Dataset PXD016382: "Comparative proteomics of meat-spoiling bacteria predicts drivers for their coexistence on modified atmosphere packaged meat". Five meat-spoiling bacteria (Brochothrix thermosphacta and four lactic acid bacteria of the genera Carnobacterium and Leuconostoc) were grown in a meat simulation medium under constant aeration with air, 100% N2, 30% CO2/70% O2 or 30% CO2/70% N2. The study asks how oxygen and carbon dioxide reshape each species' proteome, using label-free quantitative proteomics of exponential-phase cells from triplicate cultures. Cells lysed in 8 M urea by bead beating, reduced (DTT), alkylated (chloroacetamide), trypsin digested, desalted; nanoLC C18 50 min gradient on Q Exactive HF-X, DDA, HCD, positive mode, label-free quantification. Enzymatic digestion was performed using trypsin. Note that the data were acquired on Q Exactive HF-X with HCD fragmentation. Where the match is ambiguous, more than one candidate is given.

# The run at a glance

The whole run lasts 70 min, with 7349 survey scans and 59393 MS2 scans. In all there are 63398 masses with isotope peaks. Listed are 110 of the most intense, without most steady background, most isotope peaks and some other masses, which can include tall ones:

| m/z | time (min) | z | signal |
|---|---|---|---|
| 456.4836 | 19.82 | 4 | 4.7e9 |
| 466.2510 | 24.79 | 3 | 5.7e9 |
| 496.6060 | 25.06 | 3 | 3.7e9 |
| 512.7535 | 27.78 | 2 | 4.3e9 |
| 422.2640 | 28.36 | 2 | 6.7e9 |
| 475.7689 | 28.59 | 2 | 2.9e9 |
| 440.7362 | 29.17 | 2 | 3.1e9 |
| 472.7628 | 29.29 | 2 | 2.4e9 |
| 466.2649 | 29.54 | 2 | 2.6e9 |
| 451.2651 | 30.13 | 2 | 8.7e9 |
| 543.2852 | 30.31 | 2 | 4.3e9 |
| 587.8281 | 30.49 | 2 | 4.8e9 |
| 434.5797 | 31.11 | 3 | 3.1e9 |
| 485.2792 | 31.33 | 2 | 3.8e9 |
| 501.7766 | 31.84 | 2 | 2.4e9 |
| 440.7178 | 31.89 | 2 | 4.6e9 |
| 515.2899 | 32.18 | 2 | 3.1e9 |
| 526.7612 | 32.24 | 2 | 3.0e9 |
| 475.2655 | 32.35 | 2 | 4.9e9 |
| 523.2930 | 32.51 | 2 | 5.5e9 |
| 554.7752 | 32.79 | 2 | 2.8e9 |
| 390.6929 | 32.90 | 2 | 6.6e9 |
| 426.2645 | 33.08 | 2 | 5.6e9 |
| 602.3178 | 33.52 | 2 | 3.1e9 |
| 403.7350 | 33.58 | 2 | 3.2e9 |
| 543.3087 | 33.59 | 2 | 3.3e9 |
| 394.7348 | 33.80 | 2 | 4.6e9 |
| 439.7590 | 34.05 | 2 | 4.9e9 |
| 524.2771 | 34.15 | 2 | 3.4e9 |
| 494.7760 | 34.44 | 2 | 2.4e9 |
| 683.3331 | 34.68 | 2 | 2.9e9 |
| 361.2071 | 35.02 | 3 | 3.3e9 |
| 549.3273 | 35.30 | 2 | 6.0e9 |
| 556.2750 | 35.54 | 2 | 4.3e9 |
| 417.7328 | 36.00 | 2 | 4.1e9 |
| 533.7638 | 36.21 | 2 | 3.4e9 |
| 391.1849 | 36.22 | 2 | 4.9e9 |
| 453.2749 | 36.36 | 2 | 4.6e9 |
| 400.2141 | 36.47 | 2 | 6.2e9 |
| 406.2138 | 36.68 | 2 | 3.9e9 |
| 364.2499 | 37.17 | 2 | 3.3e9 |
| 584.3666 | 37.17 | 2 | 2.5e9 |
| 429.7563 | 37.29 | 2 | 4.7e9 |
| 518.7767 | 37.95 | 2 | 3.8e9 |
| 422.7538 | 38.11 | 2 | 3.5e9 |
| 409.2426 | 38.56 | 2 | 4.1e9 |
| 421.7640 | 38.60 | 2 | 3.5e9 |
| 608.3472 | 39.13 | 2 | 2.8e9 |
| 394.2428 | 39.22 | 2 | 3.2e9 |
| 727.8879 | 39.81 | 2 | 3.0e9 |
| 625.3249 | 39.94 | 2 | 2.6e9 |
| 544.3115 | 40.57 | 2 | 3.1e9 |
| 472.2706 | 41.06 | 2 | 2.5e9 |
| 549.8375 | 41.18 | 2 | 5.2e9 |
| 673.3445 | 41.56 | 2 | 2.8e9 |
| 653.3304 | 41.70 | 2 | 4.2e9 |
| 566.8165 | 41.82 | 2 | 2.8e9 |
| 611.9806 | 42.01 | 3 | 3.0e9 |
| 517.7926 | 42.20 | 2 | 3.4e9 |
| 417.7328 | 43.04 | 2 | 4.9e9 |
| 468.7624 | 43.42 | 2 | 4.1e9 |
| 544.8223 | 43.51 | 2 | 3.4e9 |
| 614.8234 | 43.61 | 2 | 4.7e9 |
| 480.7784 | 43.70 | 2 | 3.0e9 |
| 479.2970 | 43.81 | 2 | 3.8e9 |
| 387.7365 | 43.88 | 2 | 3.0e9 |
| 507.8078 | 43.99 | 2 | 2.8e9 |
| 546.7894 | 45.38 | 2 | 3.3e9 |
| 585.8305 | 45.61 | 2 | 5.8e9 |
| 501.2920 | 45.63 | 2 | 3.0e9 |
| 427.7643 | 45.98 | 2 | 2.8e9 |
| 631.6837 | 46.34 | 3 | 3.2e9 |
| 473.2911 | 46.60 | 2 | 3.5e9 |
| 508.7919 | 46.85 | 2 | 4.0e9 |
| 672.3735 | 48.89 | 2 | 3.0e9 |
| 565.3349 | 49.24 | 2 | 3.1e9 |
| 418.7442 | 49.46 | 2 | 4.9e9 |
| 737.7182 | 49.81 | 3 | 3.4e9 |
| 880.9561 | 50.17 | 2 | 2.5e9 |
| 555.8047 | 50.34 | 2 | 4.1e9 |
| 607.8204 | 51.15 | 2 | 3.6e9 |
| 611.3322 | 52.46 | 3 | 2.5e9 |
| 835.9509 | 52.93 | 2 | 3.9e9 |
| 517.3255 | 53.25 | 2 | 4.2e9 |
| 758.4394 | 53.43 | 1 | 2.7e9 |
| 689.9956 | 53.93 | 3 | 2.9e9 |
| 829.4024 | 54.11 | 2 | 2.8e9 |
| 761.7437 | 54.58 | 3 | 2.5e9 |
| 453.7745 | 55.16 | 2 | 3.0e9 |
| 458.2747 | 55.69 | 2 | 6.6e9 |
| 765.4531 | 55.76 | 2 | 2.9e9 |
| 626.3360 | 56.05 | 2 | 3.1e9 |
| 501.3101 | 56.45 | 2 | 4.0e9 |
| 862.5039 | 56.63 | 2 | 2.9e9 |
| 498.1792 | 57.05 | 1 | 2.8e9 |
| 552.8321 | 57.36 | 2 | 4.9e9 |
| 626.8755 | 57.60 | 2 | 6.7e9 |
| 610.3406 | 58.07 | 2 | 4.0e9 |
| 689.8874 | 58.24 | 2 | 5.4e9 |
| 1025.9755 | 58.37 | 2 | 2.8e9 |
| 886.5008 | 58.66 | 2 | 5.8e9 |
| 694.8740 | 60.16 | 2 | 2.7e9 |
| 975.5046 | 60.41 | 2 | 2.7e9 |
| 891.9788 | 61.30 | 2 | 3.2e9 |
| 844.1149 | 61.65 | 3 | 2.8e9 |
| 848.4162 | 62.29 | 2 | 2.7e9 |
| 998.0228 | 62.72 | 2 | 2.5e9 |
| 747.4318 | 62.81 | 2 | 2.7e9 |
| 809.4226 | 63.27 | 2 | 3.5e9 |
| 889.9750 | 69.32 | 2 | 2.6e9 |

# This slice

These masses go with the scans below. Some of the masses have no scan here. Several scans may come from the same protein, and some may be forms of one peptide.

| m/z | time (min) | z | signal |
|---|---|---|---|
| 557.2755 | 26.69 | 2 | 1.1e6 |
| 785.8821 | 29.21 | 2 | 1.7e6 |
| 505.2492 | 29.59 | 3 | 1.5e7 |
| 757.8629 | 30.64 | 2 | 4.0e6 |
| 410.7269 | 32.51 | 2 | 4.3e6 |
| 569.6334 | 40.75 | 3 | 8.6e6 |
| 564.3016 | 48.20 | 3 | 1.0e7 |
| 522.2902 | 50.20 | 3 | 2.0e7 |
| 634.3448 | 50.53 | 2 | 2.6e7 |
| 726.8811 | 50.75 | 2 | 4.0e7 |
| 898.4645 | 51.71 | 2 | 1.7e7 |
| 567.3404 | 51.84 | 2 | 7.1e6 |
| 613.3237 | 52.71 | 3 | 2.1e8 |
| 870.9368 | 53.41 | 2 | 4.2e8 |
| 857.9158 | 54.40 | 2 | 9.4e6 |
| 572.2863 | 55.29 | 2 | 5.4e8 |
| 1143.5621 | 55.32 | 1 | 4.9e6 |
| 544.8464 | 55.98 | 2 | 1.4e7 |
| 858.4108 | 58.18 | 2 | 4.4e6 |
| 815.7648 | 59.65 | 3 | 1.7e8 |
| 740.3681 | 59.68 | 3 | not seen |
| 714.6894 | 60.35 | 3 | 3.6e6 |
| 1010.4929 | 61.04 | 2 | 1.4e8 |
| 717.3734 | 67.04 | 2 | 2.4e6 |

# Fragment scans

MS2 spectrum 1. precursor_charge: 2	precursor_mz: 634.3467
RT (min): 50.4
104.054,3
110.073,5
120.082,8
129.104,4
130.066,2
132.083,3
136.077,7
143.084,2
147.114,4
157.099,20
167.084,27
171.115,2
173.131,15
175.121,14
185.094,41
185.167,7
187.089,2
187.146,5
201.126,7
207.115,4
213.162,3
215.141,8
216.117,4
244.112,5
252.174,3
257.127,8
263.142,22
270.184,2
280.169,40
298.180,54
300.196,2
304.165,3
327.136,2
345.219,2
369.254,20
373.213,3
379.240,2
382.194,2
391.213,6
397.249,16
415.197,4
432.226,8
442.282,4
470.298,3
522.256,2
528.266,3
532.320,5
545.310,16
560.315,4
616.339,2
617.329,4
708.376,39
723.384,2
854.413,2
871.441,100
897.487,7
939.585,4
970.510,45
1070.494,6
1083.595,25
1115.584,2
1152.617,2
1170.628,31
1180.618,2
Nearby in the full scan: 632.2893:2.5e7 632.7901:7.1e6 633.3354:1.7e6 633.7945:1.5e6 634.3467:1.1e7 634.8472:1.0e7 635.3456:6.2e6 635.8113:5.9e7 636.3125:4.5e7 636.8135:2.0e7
Top hit: PSLVYYIQER (prob. 0.99)
Protein: Acetate kinase (ackA, A0AB35G0G8)
Labelled peaks: {"y(6)": 871.441, "b(3)": 298.180, "y(7)": 970.510, "b(2)": 185.094, "b(3)-18": 280.169, "y(5)": 708.376, "y(9)": 1170.628, "b(2)-18": 167.084, "y(8)": 1083.595, "internal VY": 263.142, "a(2)": 157.099, "a(4)": 369.254, "b(4)": 397.249, "y(4)": 545.310, "internal SL-28": 173.131, "y(1)": 175.121, "y(3)": 432.226, "internal SL": 201.126, "imm. Y": 136.077, "internal LV-28": 185.167, "a(5)": 532.320, "y(3)-17": 415.197, "b(5)": 560.315, "internal LV": 213.162, "y(2)": 304.165, "b(4)-18": 379.240, "a(3)": 270.184, "internal SLV": 300.196, "y(6)-17": 854.413, "y(9)-18": 1152.617, "b(6)": 723.384, "internal YY": 327.136}

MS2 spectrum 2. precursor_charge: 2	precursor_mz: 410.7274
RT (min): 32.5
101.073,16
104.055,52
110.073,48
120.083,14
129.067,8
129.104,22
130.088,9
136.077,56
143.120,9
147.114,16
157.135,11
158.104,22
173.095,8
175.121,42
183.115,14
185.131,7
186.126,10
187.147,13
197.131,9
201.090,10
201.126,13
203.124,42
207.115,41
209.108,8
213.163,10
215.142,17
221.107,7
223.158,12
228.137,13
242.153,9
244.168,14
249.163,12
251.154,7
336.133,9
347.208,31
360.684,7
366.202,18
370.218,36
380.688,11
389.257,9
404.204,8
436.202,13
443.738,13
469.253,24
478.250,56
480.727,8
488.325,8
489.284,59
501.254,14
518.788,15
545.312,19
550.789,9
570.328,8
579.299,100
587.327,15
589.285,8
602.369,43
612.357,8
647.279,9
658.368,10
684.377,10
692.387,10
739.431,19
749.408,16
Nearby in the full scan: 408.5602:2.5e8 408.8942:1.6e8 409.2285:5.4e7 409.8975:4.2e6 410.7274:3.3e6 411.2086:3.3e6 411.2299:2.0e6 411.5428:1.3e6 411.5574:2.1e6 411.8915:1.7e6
Top hit: AGLTMATR (prob. 0.99)
Protein: Acetate kinase (ackA, A0AB35G0G8)
Labelled peaks: {"y(5)": 579.299, "y(4)": 478.250, "imm. M": 104.055, "y(1)": 175.121, "y(3)": 347.208, "y(7)-18^2": 366.202, "a(2)": 101.073, "y(7)": 749.408, "y(6)": 692.387, "b(3)": 242.153, "b(2)": 129.067}

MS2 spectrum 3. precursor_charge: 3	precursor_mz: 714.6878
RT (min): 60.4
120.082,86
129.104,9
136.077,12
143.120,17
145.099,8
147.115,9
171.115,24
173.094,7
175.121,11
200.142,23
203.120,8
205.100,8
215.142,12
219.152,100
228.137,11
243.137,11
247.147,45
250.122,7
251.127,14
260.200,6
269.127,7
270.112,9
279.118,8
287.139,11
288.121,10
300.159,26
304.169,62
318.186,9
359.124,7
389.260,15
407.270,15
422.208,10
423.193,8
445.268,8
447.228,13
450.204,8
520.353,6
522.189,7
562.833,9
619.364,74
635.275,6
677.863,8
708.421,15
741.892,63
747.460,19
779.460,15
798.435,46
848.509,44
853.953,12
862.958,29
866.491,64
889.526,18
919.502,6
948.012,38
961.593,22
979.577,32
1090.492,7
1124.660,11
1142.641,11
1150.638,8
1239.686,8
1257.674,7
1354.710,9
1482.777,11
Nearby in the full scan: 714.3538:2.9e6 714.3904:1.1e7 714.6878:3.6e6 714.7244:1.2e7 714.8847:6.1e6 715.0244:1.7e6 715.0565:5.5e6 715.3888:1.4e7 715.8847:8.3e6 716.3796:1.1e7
Top hit: no peptide assigned

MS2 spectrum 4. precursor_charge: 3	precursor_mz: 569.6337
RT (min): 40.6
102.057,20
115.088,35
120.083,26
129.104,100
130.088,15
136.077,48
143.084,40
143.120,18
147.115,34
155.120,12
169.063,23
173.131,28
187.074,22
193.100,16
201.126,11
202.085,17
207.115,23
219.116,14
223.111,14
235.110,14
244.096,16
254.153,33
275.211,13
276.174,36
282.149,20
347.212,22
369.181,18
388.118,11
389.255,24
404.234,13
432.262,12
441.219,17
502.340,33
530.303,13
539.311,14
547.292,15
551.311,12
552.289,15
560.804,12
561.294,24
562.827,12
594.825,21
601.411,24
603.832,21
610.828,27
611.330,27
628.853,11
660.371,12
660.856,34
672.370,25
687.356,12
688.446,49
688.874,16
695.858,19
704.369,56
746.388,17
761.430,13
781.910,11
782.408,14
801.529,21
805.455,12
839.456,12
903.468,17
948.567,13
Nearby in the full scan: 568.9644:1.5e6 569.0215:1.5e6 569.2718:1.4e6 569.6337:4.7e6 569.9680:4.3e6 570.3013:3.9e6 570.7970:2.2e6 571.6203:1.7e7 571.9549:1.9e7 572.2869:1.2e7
Top hit: EGLSNEEM[Oxidation]LSVLNKK (prob. 0.99)
Protein: Acetate kinase (ackA, A0AB35G0G8)
Labelled peaks: {"y(1)-18": 129.104, "y(12)^2": 704.369, "y(6)": 688.446, "y(1)": 147.115, "y(11)^2": 660.856, "y(4)": 502.340, "y(12)-64^2": 672.370, "y(3)": 389.255, "y(5)": 601.411, "b(2)-18": 169.063, "b(2)": 187.074, "y(10)^2": 603.832, "y(7)": 801.529, "y(10)-18^2": 594.825, "a(1)": 102.057, "b(3)-18": 282.149, "y(12)-17^2": 695.858, "b(4)-18": 369.181, "y(1)-17": 130.088, "y(9)^2": 539.311, "y(8)": 948.567, "y(2)": 275.211, "y(9)-18^2": 530.303, "y(11)-64^2": 628.853}

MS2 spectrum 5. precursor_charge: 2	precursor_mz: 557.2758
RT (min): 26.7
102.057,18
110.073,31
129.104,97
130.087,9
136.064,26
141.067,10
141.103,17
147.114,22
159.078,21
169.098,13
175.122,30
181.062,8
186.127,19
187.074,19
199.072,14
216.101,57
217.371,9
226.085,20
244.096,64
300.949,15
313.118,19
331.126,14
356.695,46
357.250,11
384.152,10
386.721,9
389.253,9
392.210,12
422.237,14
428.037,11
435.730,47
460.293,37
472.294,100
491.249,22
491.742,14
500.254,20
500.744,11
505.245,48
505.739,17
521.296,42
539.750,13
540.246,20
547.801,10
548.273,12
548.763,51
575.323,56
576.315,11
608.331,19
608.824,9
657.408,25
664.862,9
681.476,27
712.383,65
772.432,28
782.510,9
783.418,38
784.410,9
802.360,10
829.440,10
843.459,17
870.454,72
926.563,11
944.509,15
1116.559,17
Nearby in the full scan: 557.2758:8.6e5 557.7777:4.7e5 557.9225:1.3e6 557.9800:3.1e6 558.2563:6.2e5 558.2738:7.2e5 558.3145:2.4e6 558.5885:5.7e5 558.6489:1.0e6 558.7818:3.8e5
Top hit: NESAHDATLR (prob. 0.99)
Protein: NUDIX hydrolase (C122C_1683, A0A9Q3SXZ7)
Labelled peaks: {"y(8)": 870.454, "y(6)": 712.383, "b(2)": 244.096, "a(2)": 216.101, "y(5)": 575.323, "precursor-17^2": 548.763, "y(8)^2": 435.730, "y(6)^2": 356.695, "y(7)": 783.418, "y(4)": 460.293, "imm. H": 110.073, "y(1)": 175.122, "y(9)-18^2": 491.249, "internal SA": 159.078, "y(9)^2": 500.254, "b(2)-18": 226.085, "b(3)-18": 313.118, "internal DA": 187.074, "imm. E": 102.057, "b(3)": 331.126, "y(9)-17^2": 491.742, "y(7)^2": 392.210, "precursor-18^2": 548.273, "internal SA-18": 141.067, "b(4)-18": 384.152, "y(3)": 389.253}

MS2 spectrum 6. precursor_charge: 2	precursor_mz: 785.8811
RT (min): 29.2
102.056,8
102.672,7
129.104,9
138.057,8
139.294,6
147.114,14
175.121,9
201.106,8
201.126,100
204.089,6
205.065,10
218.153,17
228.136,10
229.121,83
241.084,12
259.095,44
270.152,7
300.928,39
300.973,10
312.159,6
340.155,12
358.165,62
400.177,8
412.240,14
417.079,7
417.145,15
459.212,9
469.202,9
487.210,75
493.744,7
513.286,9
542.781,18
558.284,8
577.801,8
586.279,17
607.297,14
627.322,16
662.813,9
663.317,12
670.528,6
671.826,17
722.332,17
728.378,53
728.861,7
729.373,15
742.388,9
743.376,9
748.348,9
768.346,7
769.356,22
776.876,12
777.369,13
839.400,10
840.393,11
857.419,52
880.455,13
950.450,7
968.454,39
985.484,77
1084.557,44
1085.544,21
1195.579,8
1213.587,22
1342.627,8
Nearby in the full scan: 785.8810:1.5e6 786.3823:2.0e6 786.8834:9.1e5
Top hit: DLEEVQETNTH[Carbamidomethyl]AK (prob. 0.75) or something else (prob. 0.25)
Protein: Acetate kinase (ackA, A0AB35G0G8), if the peptide is right
Labelled peaks: {"a(2)": 201.126, "b(2)": 229.121, "y(8)": 985.484, "b(4)": 487.210, "b(3)": 358.165, "y(6)": 728.378, "y(7)": 857.419, "internal EE": 259.095, "y(9)": 1084.557, "y(8)-17": 968.454, "y(10)": 1213.587, "y(9)^2": 542.781, "b(5)": 586.279, "y(2)": 218.153, "y(11)^2": 671.826, "y(5)": 627.322, "y(1)": 147.114, "y(10)^2": 607.297, "y(3)": 412.240, "precursor-17^2": 777.369, "b(3)-18": 340.155, "y(11)-17^2": 663.317, "internal EE-18": 241.084, "precursor-18^2": 776.876, "y(7)-17": 840.393, "internal VQ": 228.136, "y(7)-18": 839.400, "y(4)": 513.286, "y(11)-18^2": 662.813, "b(4)-18": 469.202, "y(1)-18": 129.104, "a(4)": 459.212, "a(5)": 558.284, "imm. E": 102.056, "y(10)-18": 1195.579, "y(11)": 1342.627}

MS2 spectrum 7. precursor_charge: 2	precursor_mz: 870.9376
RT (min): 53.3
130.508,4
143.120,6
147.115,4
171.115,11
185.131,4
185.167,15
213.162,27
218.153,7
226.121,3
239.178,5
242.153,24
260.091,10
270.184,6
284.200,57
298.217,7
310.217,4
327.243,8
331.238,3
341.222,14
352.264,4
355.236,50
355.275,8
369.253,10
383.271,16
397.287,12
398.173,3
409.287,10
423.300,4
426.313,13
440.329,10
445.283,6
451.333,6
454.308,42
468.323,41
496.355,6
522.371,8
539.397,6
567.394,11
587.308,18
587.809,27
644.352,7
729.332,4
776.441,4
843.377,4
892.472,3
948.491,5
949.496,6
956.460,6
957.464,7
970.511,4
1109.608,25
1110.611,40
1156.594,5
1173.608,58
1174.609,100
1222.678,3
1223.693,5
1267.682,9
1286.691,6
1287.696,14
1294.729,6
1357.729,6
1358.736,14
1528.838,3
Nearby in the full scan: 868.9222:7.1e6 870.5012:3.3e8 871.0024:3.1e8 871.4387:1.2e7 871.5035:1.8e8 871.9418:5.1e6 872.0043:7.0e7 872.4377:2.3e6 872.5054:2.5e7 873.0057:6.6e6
Top hit: SGDVDPSLVYYIQER (prob. 0.60) or something else (prob. 0.40)
Protein: Acetate kinase (ackA, A0AB35G0G8), if the peptide is right
Labelled peaks: {"b(3)": 260.091, "y(10)": 1267.682, "y(7)": 970.511}

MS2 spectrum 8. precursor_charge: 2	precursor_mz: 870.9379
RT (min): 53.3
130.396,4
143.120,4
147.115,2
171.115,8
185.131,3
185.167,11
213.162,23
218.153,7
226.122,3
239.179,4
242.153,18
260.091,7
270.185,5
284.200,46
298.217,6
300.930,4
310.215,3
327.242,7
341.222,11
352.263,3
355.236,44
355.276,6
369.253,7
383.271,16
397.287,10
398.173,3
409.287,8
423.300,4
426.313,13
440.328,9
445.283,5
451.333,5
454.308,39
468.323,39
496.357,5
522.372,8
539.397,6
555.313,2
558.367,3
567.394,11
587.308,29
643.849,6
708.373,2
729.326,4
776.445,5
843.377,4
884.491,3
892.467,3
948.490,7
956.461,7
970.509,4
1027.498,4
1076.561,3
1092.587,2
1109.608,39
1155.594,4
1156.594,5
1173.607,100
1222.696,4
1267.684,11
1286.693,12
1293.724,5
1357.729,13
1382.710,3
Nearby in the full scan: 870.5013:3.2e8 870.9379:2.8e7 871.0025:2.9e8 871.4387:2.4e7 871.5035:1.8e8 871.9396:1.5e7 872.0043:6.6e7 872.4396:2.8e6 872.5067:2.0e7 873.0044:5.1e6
Top hit: SGDVDPSLVYYIQER (prob. 0.90)
Protein: Acetate kinase (ackA, A0AB35G0G8)
Labelled peaks: {"y(10)": 1267.684, "b(3)": 260.091, "y(7)": 970.509, "y(11)": 1382.710, "y(5)": 708.373}

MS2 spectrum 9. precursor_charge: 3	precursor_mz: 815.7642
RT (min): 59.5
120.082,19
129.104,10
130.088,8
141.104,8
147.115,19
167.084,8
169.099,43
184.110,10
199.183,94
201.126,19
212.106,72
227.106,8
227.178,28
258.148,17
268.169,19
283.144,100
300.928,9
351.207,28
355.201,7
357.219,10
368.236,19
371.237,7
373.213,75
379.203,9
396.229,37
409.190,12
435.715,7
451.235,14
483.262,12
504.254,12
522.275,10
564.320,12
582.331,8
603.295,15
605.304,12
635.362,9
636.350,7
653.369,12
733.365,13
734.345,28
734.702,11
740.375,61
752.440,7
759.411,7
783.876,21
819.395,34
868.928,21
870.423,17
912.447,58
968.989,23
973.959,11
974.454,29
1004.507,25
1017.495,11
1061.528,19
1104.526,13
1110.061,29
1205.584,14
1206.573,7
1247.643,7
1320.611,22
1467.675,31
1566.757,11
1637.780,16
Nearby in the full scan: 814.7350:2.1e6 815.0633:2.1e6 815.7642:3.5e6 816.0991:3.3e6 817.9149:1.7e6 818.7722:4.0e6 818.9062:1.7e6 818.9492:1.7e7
Top hit: LLPNALSVAVFDTSFHQTMPEK (prob. 0.99)
Protein: Acetate kinase (ackA, A0AB35G0G8)
Labelled peaks: {"internal PNA": 283.144, "a(2)": 199.183, "y(3)": 373.213, "internal PN": 212.106, "y(20)^3": 740.375, "y(16)^2": 912.447, "internal LPNA": 396.229, "y(14)^2": 819.395, "y(12)": 1467.675, "y(20)^2": 1110.061, "b(2)": 227.178, "y(12)^2": 734.345, "y(18)^2": 1004.507, "y(17)^2": 968.989, "y(11)": 1320.611, "y(13)^2": 783.876, "y(15)^2": 868.928, "y(19)^2": 1061.528, "internal LS": 201.126, "y(1)": 147.115, "imm. F": 120.082, "y(2)-18": 258.148, "y(7)": 870.423, "y(14)": 1637.780, "y(10)^2": 603.295, "y(10)": 1205.584, "y(9)": 1104.526, "y(6)": 733.365, "y(5)": 605.304, "internal PNALS": 483.262, "y(4)": 504.254, "y(8)": 1017.495, "y(13)": 1566.757, "internal PN-28": 184.110, "internal SVAV": 357.219, "y(1)-18": 129.104, "internal PNALSV": 582.331, "internal PE": 227.106, "y(1)-17": 130.088, "y(3)-18": 355.201, "y(7)^2": 435.715}

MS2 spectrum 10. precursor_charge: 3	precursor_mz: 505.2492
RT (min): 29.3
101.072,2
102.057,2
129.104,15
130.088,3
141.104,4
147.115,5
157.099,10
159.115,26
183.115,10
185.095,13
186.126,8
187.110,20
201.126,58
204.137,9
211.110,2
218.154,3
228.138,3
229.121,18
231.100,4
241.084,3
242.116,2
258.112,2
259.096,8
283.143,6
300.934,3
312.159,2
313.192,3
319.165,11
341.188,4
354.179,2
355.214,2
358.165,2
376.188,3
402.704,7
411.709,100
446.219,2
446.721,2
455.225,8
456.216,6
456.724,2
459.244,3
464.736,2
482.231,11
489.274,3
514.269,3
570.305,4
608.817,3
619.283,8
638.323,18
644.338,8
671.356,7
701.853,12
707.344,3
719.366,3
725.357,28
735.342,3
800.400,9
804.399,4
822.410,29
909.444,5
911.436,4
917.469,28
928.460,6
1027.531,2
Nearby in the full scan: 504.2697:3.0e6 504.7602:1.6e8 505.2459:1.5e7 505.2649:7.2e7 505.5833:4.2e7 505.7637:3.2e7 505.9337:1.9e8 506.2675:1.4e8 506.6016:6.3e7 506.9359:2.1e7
Top hit: DLEEVQETNTHAK (prob. 0.99)
Protein: Acetate kinase (ackA, A0AB35G0G8)
Labelled peaks: {"a(2)": 201.126, "b(2)": 229.121, "y(1)-18": 129.104, "y(7)": 800.400, "y(6)": 671.356, "y(8)-17^2": 456.216, "y(8)": 928.460, "y(1)": 147.115, "y(8)-17": 911.436, "y(5)": 570.305, "y(1)-17": 130.088, "y(9)^2": 514.269, "y(2)": 218.154, "b(2)-18": 211.110, "y(3)": 355.214, "imm. E": 102.057, "b(3)": 358.165, "y(8)^2": 464.736, "imm. Q": 101.072, "y(9)": 1027.531}
Likely co-fragmented peptide: LDANGKPTTELNDK (3+, m/z 505.93): y(3) 376.188, y(4) 489.274, y(6) 719.366, y(8) 917.469

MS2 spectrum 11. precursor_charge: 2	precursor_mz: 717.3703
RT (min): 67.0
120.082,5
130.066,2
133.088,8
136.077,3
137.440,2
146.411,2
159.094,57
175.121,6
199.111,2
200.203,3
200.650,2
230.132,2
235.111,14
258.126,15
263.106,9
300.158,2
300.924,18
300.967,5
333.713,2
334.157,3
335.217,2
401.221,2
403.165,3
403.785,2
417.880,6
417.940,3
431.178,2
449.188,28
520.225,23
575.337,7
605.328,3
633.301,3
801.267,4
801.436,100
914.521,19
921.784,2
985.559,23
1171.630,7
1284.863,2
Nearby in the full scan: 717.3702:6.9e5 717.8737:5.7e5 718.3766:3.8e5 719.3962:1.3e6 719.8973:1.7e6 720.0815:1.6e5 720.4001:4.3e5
Top hit: DFWALPETWLR (prob. 0.90)
Protein: NUDIX hydrolase (C122C_1683, A0A9Q3SXZ7)
Labelled peaks: {"y(6)": 801.436, "imm. W": 159.094, "b(3)": 449.188, "b(4)": 520.225, "y(8)": 985.559, "y(7)": 914.521, "internal WA": 258.126, "a(2)": 235.111, "b(2)": 263.106, "y(9)": 1171.630, "y(4)": 575.337, "y(1)": 175.121, "imm. F": 120.082, "internal FW": 334.157, "y(6)^2": 401.221, "b(3)-18": 431.178, "internal WA-28": 230.132}

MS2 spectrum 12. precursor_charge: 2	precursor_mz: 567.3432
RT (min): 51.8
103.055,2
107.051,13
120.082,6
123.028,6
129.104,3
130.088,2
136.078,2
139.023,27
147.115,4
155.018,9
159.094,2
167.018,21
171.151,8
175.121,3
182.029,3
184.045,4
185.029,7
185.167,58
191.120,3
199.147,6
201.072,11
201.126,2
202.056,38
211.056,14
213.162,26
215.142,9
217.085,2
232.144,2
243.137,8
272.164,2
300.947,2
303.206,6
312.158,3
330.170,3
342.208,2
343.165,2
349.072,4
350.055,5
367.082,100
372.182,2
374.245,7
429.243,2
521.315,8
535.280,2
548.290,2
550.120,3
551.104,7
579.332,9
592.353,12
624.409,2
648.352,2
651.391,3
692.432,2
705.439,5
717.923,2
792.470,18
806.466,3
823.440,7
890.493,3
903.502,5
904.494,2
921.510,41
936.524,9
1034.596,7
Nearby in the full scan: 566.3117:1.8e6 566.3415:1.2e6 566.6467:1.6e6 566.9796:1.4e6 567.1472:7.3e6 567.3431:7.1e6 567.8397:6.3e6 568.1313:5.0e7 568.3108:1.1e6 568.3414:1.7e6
Top hit: VLESLAFAGVK (prob. 0.90)
Protein: Acetate kinase (ackA, A0AB35G0G8)
Labelled peaks: {"a(2)": 185.167, "y(9)": 921.510, "b(2)": 213.162, "y(8)": 792.470, "y(6)": 592.353, "y(5)": 521.315, "y(4)": 374.245, "y(10)": 1034.596, "imm. F": 120.082, "y(3)": 303.206, "y(7)": 705.439, "y(9)-18": 903.502, "y(1)": 147.115, "y(1)-18": 129.104, "internal LES": 330.170, "internal LES-18": 312.158, "b(3)": 342.208, "y(9)-17": 904.494, "internal SLA": 272.164, "y(1)-17": 130.088, "b(4)": 429.243}

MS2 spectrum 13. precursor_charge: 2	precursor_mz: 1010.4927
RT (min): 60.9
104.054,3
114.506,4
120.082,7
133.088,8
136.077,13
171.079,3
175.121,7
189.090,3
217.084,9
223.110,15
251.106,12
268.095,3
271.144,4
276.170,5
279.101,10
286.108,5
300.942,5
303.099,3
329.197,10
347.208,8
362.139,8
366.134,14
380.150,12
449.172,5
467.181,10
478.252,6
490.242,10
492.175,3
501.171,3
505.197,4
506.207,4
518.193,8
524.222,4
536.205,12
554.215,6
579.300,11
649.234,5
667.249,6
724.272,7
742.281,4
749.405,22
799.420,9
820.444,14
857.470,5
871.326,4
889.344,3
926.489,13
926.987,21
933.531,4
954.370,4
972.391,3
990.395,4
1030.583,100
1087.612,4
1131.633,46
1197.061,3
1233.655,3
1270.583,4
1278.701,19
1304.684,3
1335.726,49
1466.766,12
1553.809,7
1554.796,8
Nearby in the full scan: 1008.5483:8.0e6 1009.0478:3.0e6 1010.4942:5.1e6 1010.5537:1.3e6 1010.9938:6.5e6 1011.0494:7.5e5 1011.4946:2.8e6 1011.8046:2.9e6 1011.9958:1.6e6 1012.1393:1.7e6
Compared with scan 2, the neutral mass is about 1199.53 Da heavier. The peaks in common include scan 2's y(1), y(3), y(4), y(5) and y(7).
Top hit: SYDTSMGFTPLAGLTMATR (prob. 0.99)
Protein: Acetate kinase (ackA, A0AB35G0G8)
Labelled peaks: {"y(10)": 1030.583, "y(13)": 1335.726, "y(11)": 1131.633, "y(7)": 749.405, "y(12)": 1278.701, "a(2)": 223.110, "b(3)": 366.134, "y(8)": 820.444, "imm. Y": 136.077, "y(14)": 1466.766, "b(5)-18": 536.205, "b(2)": 251.106, "internal YDT": 380.150, "y(5)": 579.300, "y(3)-18": 329.197, "b(4)": 467.181, "internal YD": 279.101, "internal DT": 217.084, "internal YDT-18": 362.139, "y(3)": 347.208, "y(1)": 175.121, "y(15)": 1553.809, "b(7)-18": 724.272, "imm. F": 120.082, "b(5)": 554.215, "b(6)-18": 667.249, "y(4)": 478.252, "b(4)-18": 449.172, "y(2)": 276.170, "b(7)": 742.281, "y(9)": 933.531, "b(9)": 990.395, "b(9)-18": 972.391, "internal TS-18": 171.079, "imm. M": 104.054, "b(8)": 889.344, "internal TS": 189.090}

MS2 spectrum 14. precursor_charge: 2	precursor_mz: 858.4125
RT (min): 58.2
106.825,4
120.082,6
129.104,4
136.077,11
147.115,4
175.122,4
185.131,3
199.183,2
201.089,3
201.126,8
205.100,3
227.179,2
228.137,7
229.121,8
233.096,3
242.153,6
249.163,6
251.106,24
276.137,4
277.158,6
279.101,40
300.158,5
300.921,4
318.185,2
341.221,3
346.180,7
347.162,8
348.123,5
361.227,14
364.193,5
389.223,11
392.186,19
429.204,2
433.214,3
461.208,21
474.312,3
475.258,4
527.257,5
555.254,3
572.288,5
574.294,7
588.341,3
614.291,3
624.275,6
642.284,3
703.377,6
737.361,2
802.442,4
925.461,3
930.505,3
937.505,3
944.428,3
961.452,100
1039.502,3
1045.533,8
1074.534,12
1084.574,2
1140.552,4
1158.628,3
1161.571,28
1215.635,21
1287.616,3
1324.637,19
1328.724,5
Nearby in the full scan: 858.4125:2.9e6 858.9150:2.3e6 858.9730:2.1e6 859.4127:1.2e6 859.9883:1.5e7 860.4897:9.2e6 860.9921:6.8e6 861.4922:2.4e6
Top hit: N[Deamidated]YLYSIPYEYYAR (prob. 0.98)
Protein: Acetate kinase (ackA, A0AB35G0G8)
Labelled peaks: {"y(7)": 961.452, "b(2)": 279.101, "y(9)": 1161.571, "a(2)": 251.106, "y(10)": 1324.637, "b(3)": 392.186, "y(8)": 1074.534, "imm. Y": 136.077, "internal SI": 201.126, "internal YL": 277.158, "internal YL-28": 249.163, "b(5)-18": 624.275, "a(3)": 364.193, "y(4)": 572.288, "a(4)": 527.257, "y(1)": 175.122, "b(5)": 642.284, "b(4)": 555.254, "y(7)-17": 944.428, "a(5)": 614.291, "b(6)-18": 737.361}

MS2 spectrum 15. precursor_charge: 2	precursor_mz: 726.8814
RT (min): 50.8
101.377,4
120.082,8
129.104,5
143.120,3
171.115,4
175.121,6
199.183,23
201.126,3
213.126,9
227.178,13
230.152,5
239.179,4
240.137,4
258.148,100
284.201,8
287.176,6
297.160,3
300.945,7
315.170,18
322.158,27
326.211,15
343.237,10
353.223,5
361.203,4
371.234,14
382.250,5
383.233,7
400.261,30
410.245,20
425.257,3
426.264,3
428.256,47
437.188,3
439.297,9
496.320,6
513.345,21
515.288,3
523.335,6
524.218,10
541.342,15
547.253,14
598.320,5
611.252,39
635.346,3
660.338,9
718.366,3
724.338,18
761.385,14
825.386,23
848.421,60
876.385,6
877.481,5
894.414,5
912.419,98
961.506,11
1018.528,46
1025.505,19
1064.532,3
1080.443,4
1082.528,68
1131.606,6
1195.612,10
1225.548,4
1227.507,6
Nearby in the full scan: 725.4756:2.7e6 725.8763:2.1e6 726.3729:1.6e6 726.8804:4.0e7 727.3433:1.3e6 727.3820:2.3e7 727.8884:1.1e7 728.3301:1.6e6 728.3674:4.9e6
Top hit: SGLLGLSTISSDM[Oxidation]R (prob. 0.50) or SGLLGISTISSDM[Oxidation]R (prob. 0.50)
Protein: Acetate kinase (ackA, A0AB35G0G8)
Labelled peaks for the first candidate: {"b(3)": 258.148, "y(8)": 912.419, "y(10)": 1082.528, "y(8)-64": 848.421, "b(5)": 428.256, "y(10)-64": 1018.528, "y(5)": 611.252, "a(5)": 400.261, "y(2)": 322.158, "internal LL-28": 199.183, "y(7)": 825.386, "a(6)": 513.345, "b(5)-18": 410.245, "y(9)": 1025.505, "y(6)": 724.338, "b(6)": 541.342, "b(4)": 371.234, "y(5)-64": 547.253, "y(7)-64": 761.385, "internal LL": 227.178, "y(9)-64": 961.506, "y(4)": 524.218, "a(4)": 343.237, "y(11)": 1195.612, "y(6)-64": 660.338, "internal GLL": 284.201, "b(6)-18": 523.335, "y(1)": 175.121, "b(12)": 1131.606, "a(3)": 230.152, "b(4)-18": 353.223, "y(8)-18": 894.414, "internal GL": 171.115, "b(3)-18": 240.137, "precursor-17^2": 718.366, "internal GL-28": 143.120, "internal LS": 201.126, "y(3)": 437.188}

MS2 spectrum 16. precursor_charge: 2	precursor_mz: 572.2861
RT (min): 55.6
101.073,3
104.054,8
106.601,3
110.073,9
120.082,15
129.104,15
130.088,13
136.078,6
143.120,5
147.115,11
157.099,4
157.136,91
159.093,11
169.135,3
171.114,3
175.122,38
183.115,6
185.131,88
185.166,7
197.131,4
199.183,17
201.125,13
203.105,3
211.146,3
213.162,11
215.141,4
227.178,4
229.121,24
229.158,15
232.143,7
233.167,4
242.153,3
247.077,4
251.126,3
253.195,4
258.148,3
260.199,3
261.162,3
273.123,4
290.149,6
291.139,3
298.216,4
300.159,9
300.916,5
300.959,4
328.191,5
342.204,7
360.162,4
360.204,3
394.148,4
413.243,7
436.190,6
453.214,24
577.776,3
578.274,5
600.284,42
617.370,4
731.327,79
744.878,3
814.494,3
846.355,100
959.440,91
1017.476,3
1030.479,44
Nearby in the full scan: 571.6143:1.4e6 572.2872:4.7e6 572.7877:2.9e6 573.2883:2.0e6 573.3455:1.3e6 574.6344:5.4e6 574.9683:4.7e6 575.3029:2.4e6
Top hit: LALDMFYDR (prob. 0.99)
Protein: Acetate kinase (ackA, A0AB35G0G8)
Labelled peaks: {"y(6)": 846.355, "a(2)": 157.136, "y(7)": 959.440, "b(2)": 185.131, "y(5)": 731.327, "y(8)": 1030.479, "y(4)": 600.284, "y(1)": 175.122, "y(3)": 453.214, "internal LD": 229.121, "imm. F": 120.082, "internal LD-28": 201.125, "internal ALD": 300.159, "imm. M": 104.054, "b(4)": 413.243, "imm. Y": 136.078, "y(3)-17": 436.190, "y(2)": 290.149, "internal LDM": 360.162, "b(3)": 298.216, "y(2)-17": 273.123, "internal DM": 247.077, "internal DMF": 394.148}

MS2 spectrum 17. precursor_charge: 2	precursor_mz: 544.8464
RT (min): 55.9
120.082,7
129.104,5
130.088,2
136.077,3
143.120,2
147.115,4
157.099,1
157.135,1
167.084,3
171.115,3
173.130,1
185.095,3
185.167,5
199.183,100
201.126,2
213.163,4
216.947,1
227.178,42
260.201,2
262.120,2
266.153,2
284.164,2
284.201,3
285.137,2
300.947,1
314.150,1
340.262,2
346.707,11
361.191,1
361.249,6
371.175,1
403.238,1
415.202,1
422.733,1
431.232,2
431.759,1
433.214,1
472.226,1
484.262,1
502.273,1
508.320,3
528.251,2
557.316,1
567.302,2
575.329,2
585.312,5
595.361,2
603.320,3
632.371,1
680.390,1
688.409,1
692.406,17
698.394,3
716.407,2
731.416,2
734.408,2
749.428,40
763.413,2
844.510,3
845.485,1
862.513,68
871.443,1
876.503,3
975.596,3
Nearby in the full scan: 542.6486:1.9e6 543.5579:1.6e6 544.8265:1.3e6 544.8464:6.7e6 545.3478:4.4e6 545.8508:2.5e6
Top hit: LILGPSFTLK (prob. 0.99)
Protein: NUDIX hydrolase (C122C_1683, A0A9Q3SXZ7)
Labelled peaks: {"a(2)": 199.183, "y(8)": 862.513, "b(2)": 227.178, "y(7)": 749.428, "y(6)": 692.406, "y(6)^2": 346.707, "imm. F": 120.082, "y(3)": 361.249, "y(1)-18": 129.104, "y(1)": 147.115, "y(8)-18": 844.510, "internal PS": 185.095, "y(4)": 508.320, "internal PS-18": 167.084, "y(9)": 975.596, "internal ILG": 284.201, "internal LG": 171.115, "y(7)-18": 731.416, "y(1)-17": 130.088, "b(3)": 340.262, "internal LG-28": 143.120, "y(2)": 260.201, "internal PS-28": 157.099, "internal PSFT": 433.214, "y(8)-17": 845.485, "y(8)^2": 431.759}

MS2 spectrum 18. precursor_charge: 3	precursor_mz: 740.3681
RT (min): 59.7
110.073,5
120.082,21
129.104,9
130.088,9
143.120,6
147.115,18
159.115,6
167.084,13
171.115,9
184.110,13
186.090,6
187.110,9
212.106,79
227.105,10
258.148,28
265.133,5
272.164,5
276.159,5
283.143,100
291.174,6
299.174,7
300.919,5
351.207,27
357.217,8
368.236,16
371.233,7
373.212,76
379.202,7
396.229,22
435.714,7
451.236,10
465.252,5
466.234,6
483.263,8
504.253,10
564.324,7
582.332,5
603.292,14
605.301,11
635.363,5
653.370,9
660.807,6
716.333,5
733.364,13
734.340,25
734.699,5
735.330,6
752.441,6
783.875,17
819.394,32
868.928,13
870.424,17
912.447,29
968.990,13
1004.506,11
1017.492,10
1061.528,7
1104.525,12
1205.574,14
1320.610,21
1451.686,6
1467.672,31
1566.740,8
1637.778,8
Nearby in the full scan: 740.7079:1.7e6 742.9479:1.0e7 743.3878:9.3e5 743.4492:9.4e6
Relative to scan 9, this peptide measures about 226.19 Da lighter. The peaks in common include that scan's y(13)^2, y(14), y(14)^2, y(15)^2, y(16)^2, y(17)^2, y(18)^2 and y(19)^2.
Top hit: PNALSVAVFDTSFHQTMPEK (prob. 0.90)
Protein: Acetate kinase (ackA, A0AB35G0G8)
Labelled peaks: {"b(3)": 283.143, "b(2)": 212.106, "y(3)": 373.212, "y(14)^2": 819.394, "y(12)": 1467.672, "y(16)^2": 912.447, "y(2)-18": 258.148, "y(12)^2": 734.340, "b(4)": 396.229, "imm. F": 120.082, "y(11)": 1320.610, "y(1)": 147.115, "y(13)^2": 783.875, "y(7)": 870.424, "a(4)": 368.236, "y(10)^2": 603.292, "y(10)": 1205.574, "a(2)": 184.110, "y(17)^2": 968.990, "y(15)^2": 868.928, "y(6)": 733.364, "y(9)": 1104.525, "y(18)^2": 1004.506, "y(5)": 605.301, "y(8)": 1017.492, "internal PE": 227.105, "y(4)": 504.253, "y(1)-18": 129.104, "b(7)": 653.370, "y(3)^2": 187.110, "internal VA": 171.115, "y(1)-17": 130.088, "y(13)": 1566.740, "internal SVAV": 357.217, "y(14)": 1637.778, "b(5)": 483.263, "internal ALSV": 371.233, "y(7)^2": 435.714, "y(19)^2": 1061.528, "b(6)-18": 564.324, "internal NAL": 299.174, "b(4)-17": 379.202, "internal NA": 186.090, "y(11)^2": 660.807, "internal VA-28": 143.120, "b(5)-17": 466.234, "b(8)": 752.441, "imm. H": 110.073, "b(5)-18": 465.252, "y(2)": 276.159, "b(3)-18": 265.133, "internal ALS": 272.164, "b(6)": 582.332, "precursor-17^3": 734.699, "y(6)-17": 716.333, "b(7)-18": 635.363}

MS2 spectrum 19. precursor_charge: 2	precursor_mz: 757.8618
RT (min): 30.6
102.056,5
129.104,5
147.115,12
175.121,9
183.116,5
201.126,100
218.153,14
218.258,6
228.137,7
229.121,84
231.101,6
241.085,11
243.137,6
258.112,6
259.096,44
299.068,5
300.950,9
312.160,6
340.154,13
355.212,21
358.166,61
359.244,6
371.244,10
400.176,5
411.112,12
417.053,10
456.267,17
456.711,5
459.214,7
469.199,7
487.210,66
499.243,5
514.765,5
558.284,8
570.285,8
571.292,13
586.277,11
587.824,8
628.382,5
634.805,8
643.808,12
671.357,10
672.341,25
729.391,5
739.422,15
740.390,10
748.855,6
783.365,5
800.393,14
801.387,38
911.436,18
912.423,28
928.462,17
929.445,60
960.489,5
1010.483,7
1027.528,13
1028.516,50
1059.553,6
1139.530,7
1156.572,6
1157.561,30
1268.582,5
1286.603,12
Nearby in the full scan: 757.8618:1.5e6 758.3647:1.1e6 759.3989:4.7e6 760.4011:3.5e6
Compared with scan 10, this peptide measures about 0.98 Da heavier. Recurring here: that scan's b(2), b(3), y(1), y(2) and y(3). Shifted by that mass: that scan's y(5) to 571.292, y(6) to 672.341, y(7) to 801.387, y(8) to 929.445, y(9) to 1028.516.
Top hit: DLEEVQETN[Deamidated]THAK (prob. 0.99)
Protein: Acetate kinase (ackA, A0AB35G0G8)
Labelled peaks: {"a(2)": 201.126, "b(2)": 229.121, "b(4)": 487.210, "b(3)": 358.166, "y(8)": 929.445, "y(9)": 1028.516, "internal EE": 259.096, "y(7)": 801.387, "y(10)": 1157.561, "y(8)-17": 912.423, "y(6)": 672.341, "y(3)": 355.212, "y(8)-18": 911.436, "y(4)": 456.267, "y(2)": 218.153, "b(3)-18": 340.154, "y(5)": 571.292, "y(11)^2": 643.808, "y(1)": 147.115, "y(11)": 1286.603, "b(5)": 586.277, "internal EE-18": 241.085, "y(11)-18^2": 634.805, "a(5)": 558.284, "internal VQ": 228.137, "a(4)": 459.214, "b(4)-18": 469.199, "internal LE": 243.137, "precursor-18^2": 748.855, "internal ET": 231.101, "internal QE": 258.112, "y(8)-17^2": 456.711, "imm. E": 102.056, "y(9)^2": 514.765, "y(1)-18": 129.104}

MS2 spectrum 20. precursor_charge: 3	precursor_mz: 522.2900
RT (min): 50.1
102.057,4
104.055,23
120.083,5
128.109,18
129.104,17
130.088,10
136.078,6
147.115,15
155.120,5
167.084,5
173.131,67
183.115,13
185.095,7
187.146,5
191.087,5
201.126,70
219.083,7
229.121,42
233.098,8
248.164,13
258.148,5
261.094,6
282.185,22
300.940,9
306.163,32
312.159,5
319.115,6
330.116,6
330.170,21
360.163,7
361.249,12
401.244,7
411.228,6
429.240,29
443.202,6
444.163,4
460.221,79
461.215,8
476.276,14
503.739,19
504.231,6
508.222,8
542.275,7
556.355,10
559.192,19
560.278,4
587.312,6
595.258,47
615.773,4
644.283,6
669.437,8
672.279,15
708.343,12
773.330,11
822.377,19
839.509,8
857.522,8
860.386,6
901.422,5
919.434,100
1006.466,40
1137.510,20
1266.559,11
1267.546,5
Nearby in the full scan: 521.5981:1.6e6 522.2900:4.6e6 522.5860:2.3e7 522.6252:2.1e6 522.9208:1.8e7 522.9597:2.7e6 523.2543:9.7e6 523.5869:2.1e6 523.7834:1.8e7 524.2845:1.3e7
Top hit: KSGLLGLSTISSDMR (prob. 0.45) or KSGLLGISTISSDMR (prob. 0.45)
Protein: Acetate kinase (ackA, A0AB35G0G8)
Labelled peaks for the first candidate: {"y(5)": 595.258, "y(2)": 306.163, "imm. M": 104.055, "y(6)": 708.343, "b(6)": 556.355, "y(4)": 508.222, "b(9)": 857.522, "b(7)": 669.437, "b(9)-18": 839.509}

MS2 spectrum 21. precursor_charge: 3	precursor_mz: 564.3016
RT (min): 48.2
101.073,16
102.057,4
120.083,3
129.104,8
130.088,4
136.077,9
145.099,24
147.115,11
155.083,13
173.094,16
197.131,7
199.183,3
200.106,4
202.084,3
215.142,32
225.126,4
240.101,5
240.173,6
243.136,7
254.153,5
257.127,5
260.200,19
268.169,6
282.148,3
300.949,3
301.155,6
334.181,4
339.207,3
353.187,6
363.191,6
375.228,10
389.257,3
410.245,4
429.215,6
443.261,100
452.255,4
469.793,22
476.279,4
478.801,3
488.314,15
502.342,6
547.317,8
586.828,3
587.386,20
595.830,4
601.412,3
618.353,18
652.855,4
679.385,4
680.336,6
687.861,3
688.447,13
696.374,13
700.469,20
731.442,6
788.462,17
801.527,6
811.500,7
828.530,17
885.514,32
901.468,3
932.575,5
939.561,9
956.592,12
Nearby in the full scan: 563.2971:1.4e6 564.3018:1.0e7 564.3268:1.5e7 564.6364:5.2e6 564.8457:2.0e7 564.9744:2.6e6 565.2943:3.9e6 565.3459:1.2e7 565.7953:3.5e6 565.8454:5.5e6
Relative to scan 4, this peptide measures about 16.00 Da lighter. The peaks in common include that scan's y(1), y(3), y(4), y(5), y(6) and y(7). Shifted by that mass, divided by the ion's charge: scan 4's y(8) to 932.575, y(10)^2 to 595.830, y(11)^2 to 652.855, y(12)^2 to 696.374.
Top hit: EGLSNEEMLSVLNKK (prob. 0.90)
Protein: Acetate kinase (ackA, A0AB35G0G8)
Labelled peaks: {"y(6)": 688.447, "y(12)^2": 696.374, "y(1)": 147.115, "y(1)-18": 129.104, "y(7)": 801.527, "y(4)": 502.342, "y(8)": 932.575, "y(1)-17": 130.088, "y(11)^2": 652.855, "a(1)": 102.057, "y(10)^2": 595.830, "b(3)-18": 282.148, "y(12)-17^2": 687.861, "y(10)-18^2": 586.828, "y(5)": 601.412, "y(3)": 389.257}
Likely co-fragmented peptide: TAQQIVLDLK (2+, m/z 564.85): b(2) 173.094, y(2) 260.200, b(3) 301.155, y(3) 375.228, b(4) 429.215, y(4) 488.314, y(5) 587.386, y(6) 700.469, y(7) 828.530, y(8) 956.592

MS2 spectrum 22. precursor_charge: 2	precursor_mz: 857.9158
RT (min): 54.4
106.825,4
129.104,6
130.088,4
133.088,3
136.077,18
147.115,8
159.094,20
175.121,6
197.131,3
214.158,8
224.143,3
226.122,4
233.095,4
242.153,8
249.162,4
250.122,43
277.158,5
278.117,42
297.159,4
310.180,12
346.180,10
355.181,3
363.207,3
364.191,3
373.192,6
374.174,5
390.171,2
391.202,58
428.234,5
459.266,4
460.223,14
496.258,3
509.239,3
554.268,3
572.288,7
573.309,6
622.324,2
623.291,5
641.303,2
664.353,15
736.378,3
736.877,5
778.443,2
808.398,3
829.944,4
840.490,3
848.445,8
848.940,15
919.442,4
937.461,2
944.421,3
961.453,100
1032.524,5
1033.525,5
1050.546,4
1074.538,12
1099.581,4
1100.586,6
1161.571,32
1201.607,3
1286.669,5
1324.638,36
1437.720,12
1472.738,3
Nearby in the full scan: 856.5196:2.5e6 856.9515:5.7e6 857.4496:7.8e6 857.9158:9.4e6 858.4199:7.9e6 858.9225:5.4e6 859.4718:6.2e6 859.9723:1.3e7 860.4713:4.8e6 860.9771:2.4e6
Relative to scan 14, this peptide measures about 0.99 Da lighter. Shared peaks include that scan's y(1), y(4), y(7), y(8), y(9) and y(10). Shifted by that mass: that scan's b(3) to 391.202, b(4) to 554.268, b(5) to 641.303.
Top hit: NYLYSIPYEYYAR (prob. 0.90)
Protein: Acetate kinase (ackA, A0AB35G0G8)
Labelled peaks: {"y(7)": 961.453, "b(3)": 391.202, "a(2)": 250.122, "b(2)": 278.117, "y(10)": 1324.638, "y(9)": 1161.571, "imm. Y": 136.077, "y(11)": 1437.720, "y(8)": 1074.538, "internal LYS-18": 346.180, "y(4)": 572.288, "y(1)": 175.121, "b(3)-18": 373.192, "internal YL": 277.158, "b(5)-18": 623.291, "b(3)-17": 374.174, "internal YL-28": 249.162, "b(4)": 554.268, "internal LYS": 364.191, "a(3)": 363.207, "b(6)-18": 736.378, "y(7)-17": 944.421, "internal PYE": 390.171, "b(5)": 641.303}
Likely co-fragmented peptide: QLWWGHQIPAWYK (2+, m/z 856.94): y(1) 147.115, b(2) 242.153, y(2) 310.180, b(3) 428.234, y(3) 496.258, y(5) 664.353, b(6) 808.398, y(9) 1099.581

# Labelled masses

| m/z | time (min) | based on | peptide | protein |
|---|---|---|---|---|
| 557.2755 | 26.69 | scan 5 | NESAHDATLR | NUDIX hydrolase (A0A9Q3SXZ7) |
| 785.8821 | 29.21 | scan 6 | DLEEVQETNTH[Carbamidomethyl]AK (uncertain) | ackA, if the peptide is right |
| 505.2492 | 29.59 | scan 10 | DLEEVQETNTHAK | ackA |
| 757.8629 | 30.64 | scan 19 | DLEEVQETN[Deamidated]THAK | ackA |
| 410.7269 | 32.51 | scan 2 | AGLTMATR | ackA |
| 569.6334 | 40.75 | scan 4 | EGLSNEEM[Oxidation]LSVLNKK | ackA |
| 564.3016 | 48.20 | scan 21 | EGLSNEEMLSVLNKK | ackA |
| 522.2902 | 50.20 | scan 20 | KSGLLGLSTISSDMR (I or L uncertain) | ackA |
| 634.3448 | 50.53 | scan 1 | PSLVYYIQER | ackA |
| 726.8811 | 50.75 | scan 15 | SGLLGLSTISSDM[Oxidation]R (I or L uncertain) | ackA |
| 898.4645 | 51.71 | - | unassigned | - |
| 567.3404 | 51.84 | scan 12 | VLESLAFAGVK | ackA |
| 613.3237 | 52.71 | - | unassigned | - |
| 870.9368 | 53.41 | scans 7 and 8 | SGDVDPSLVYYIQER | ackA |
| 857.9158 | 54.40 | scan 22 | NYLYSIPYEYYAR | ackA |
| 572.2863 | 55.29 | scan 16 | LALDMFYDR | ackA |
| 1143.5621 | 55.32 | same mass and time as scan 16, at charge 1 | LALDMFYDR | ackA |
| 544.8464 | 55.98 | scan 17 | LILGPSFTLK | NUDIX hydrolase (A0A9Q3SXZ7) |
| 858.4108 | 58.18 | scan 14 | N[Deamidated]YLYSIPYEYYAR | ackA |
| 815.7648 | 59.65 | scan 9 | LLPNALSVAVFDTSFHQTMPEK | ackA |
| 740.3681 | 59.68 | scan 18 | PNALSVAVFDTSFHQTMPEK | ackA |
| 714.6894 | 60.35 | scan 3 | unassigned | - |
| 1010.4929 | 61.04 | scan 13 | SYDTSMGFTPLAGLTMATR | ackA |
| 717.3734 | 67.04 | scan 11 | DFWALPETWLR | NUDIX hydrolase (A0A9Q3SXZ7) |

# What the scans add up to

- Scans 1, 2, 4, 8, 9, 10, 12, 13, 14, 15, 16, 18, 19, 20, 21 and 22: 13 peptides of Acetate kinase (ackA, A0AB35G0G8). These scans cover residues 157-191, 243-327 and 362-372 of its 415 residues. Scans 6 and 7 may belong here too.
- Scans 5, 11 and 17: 3 peptides of NUDIX hydrolase (C122C_1683, A0A9Q3SXZ7). These scans cover residues 41-51, 53-62 and 187-196 of its 246 residues.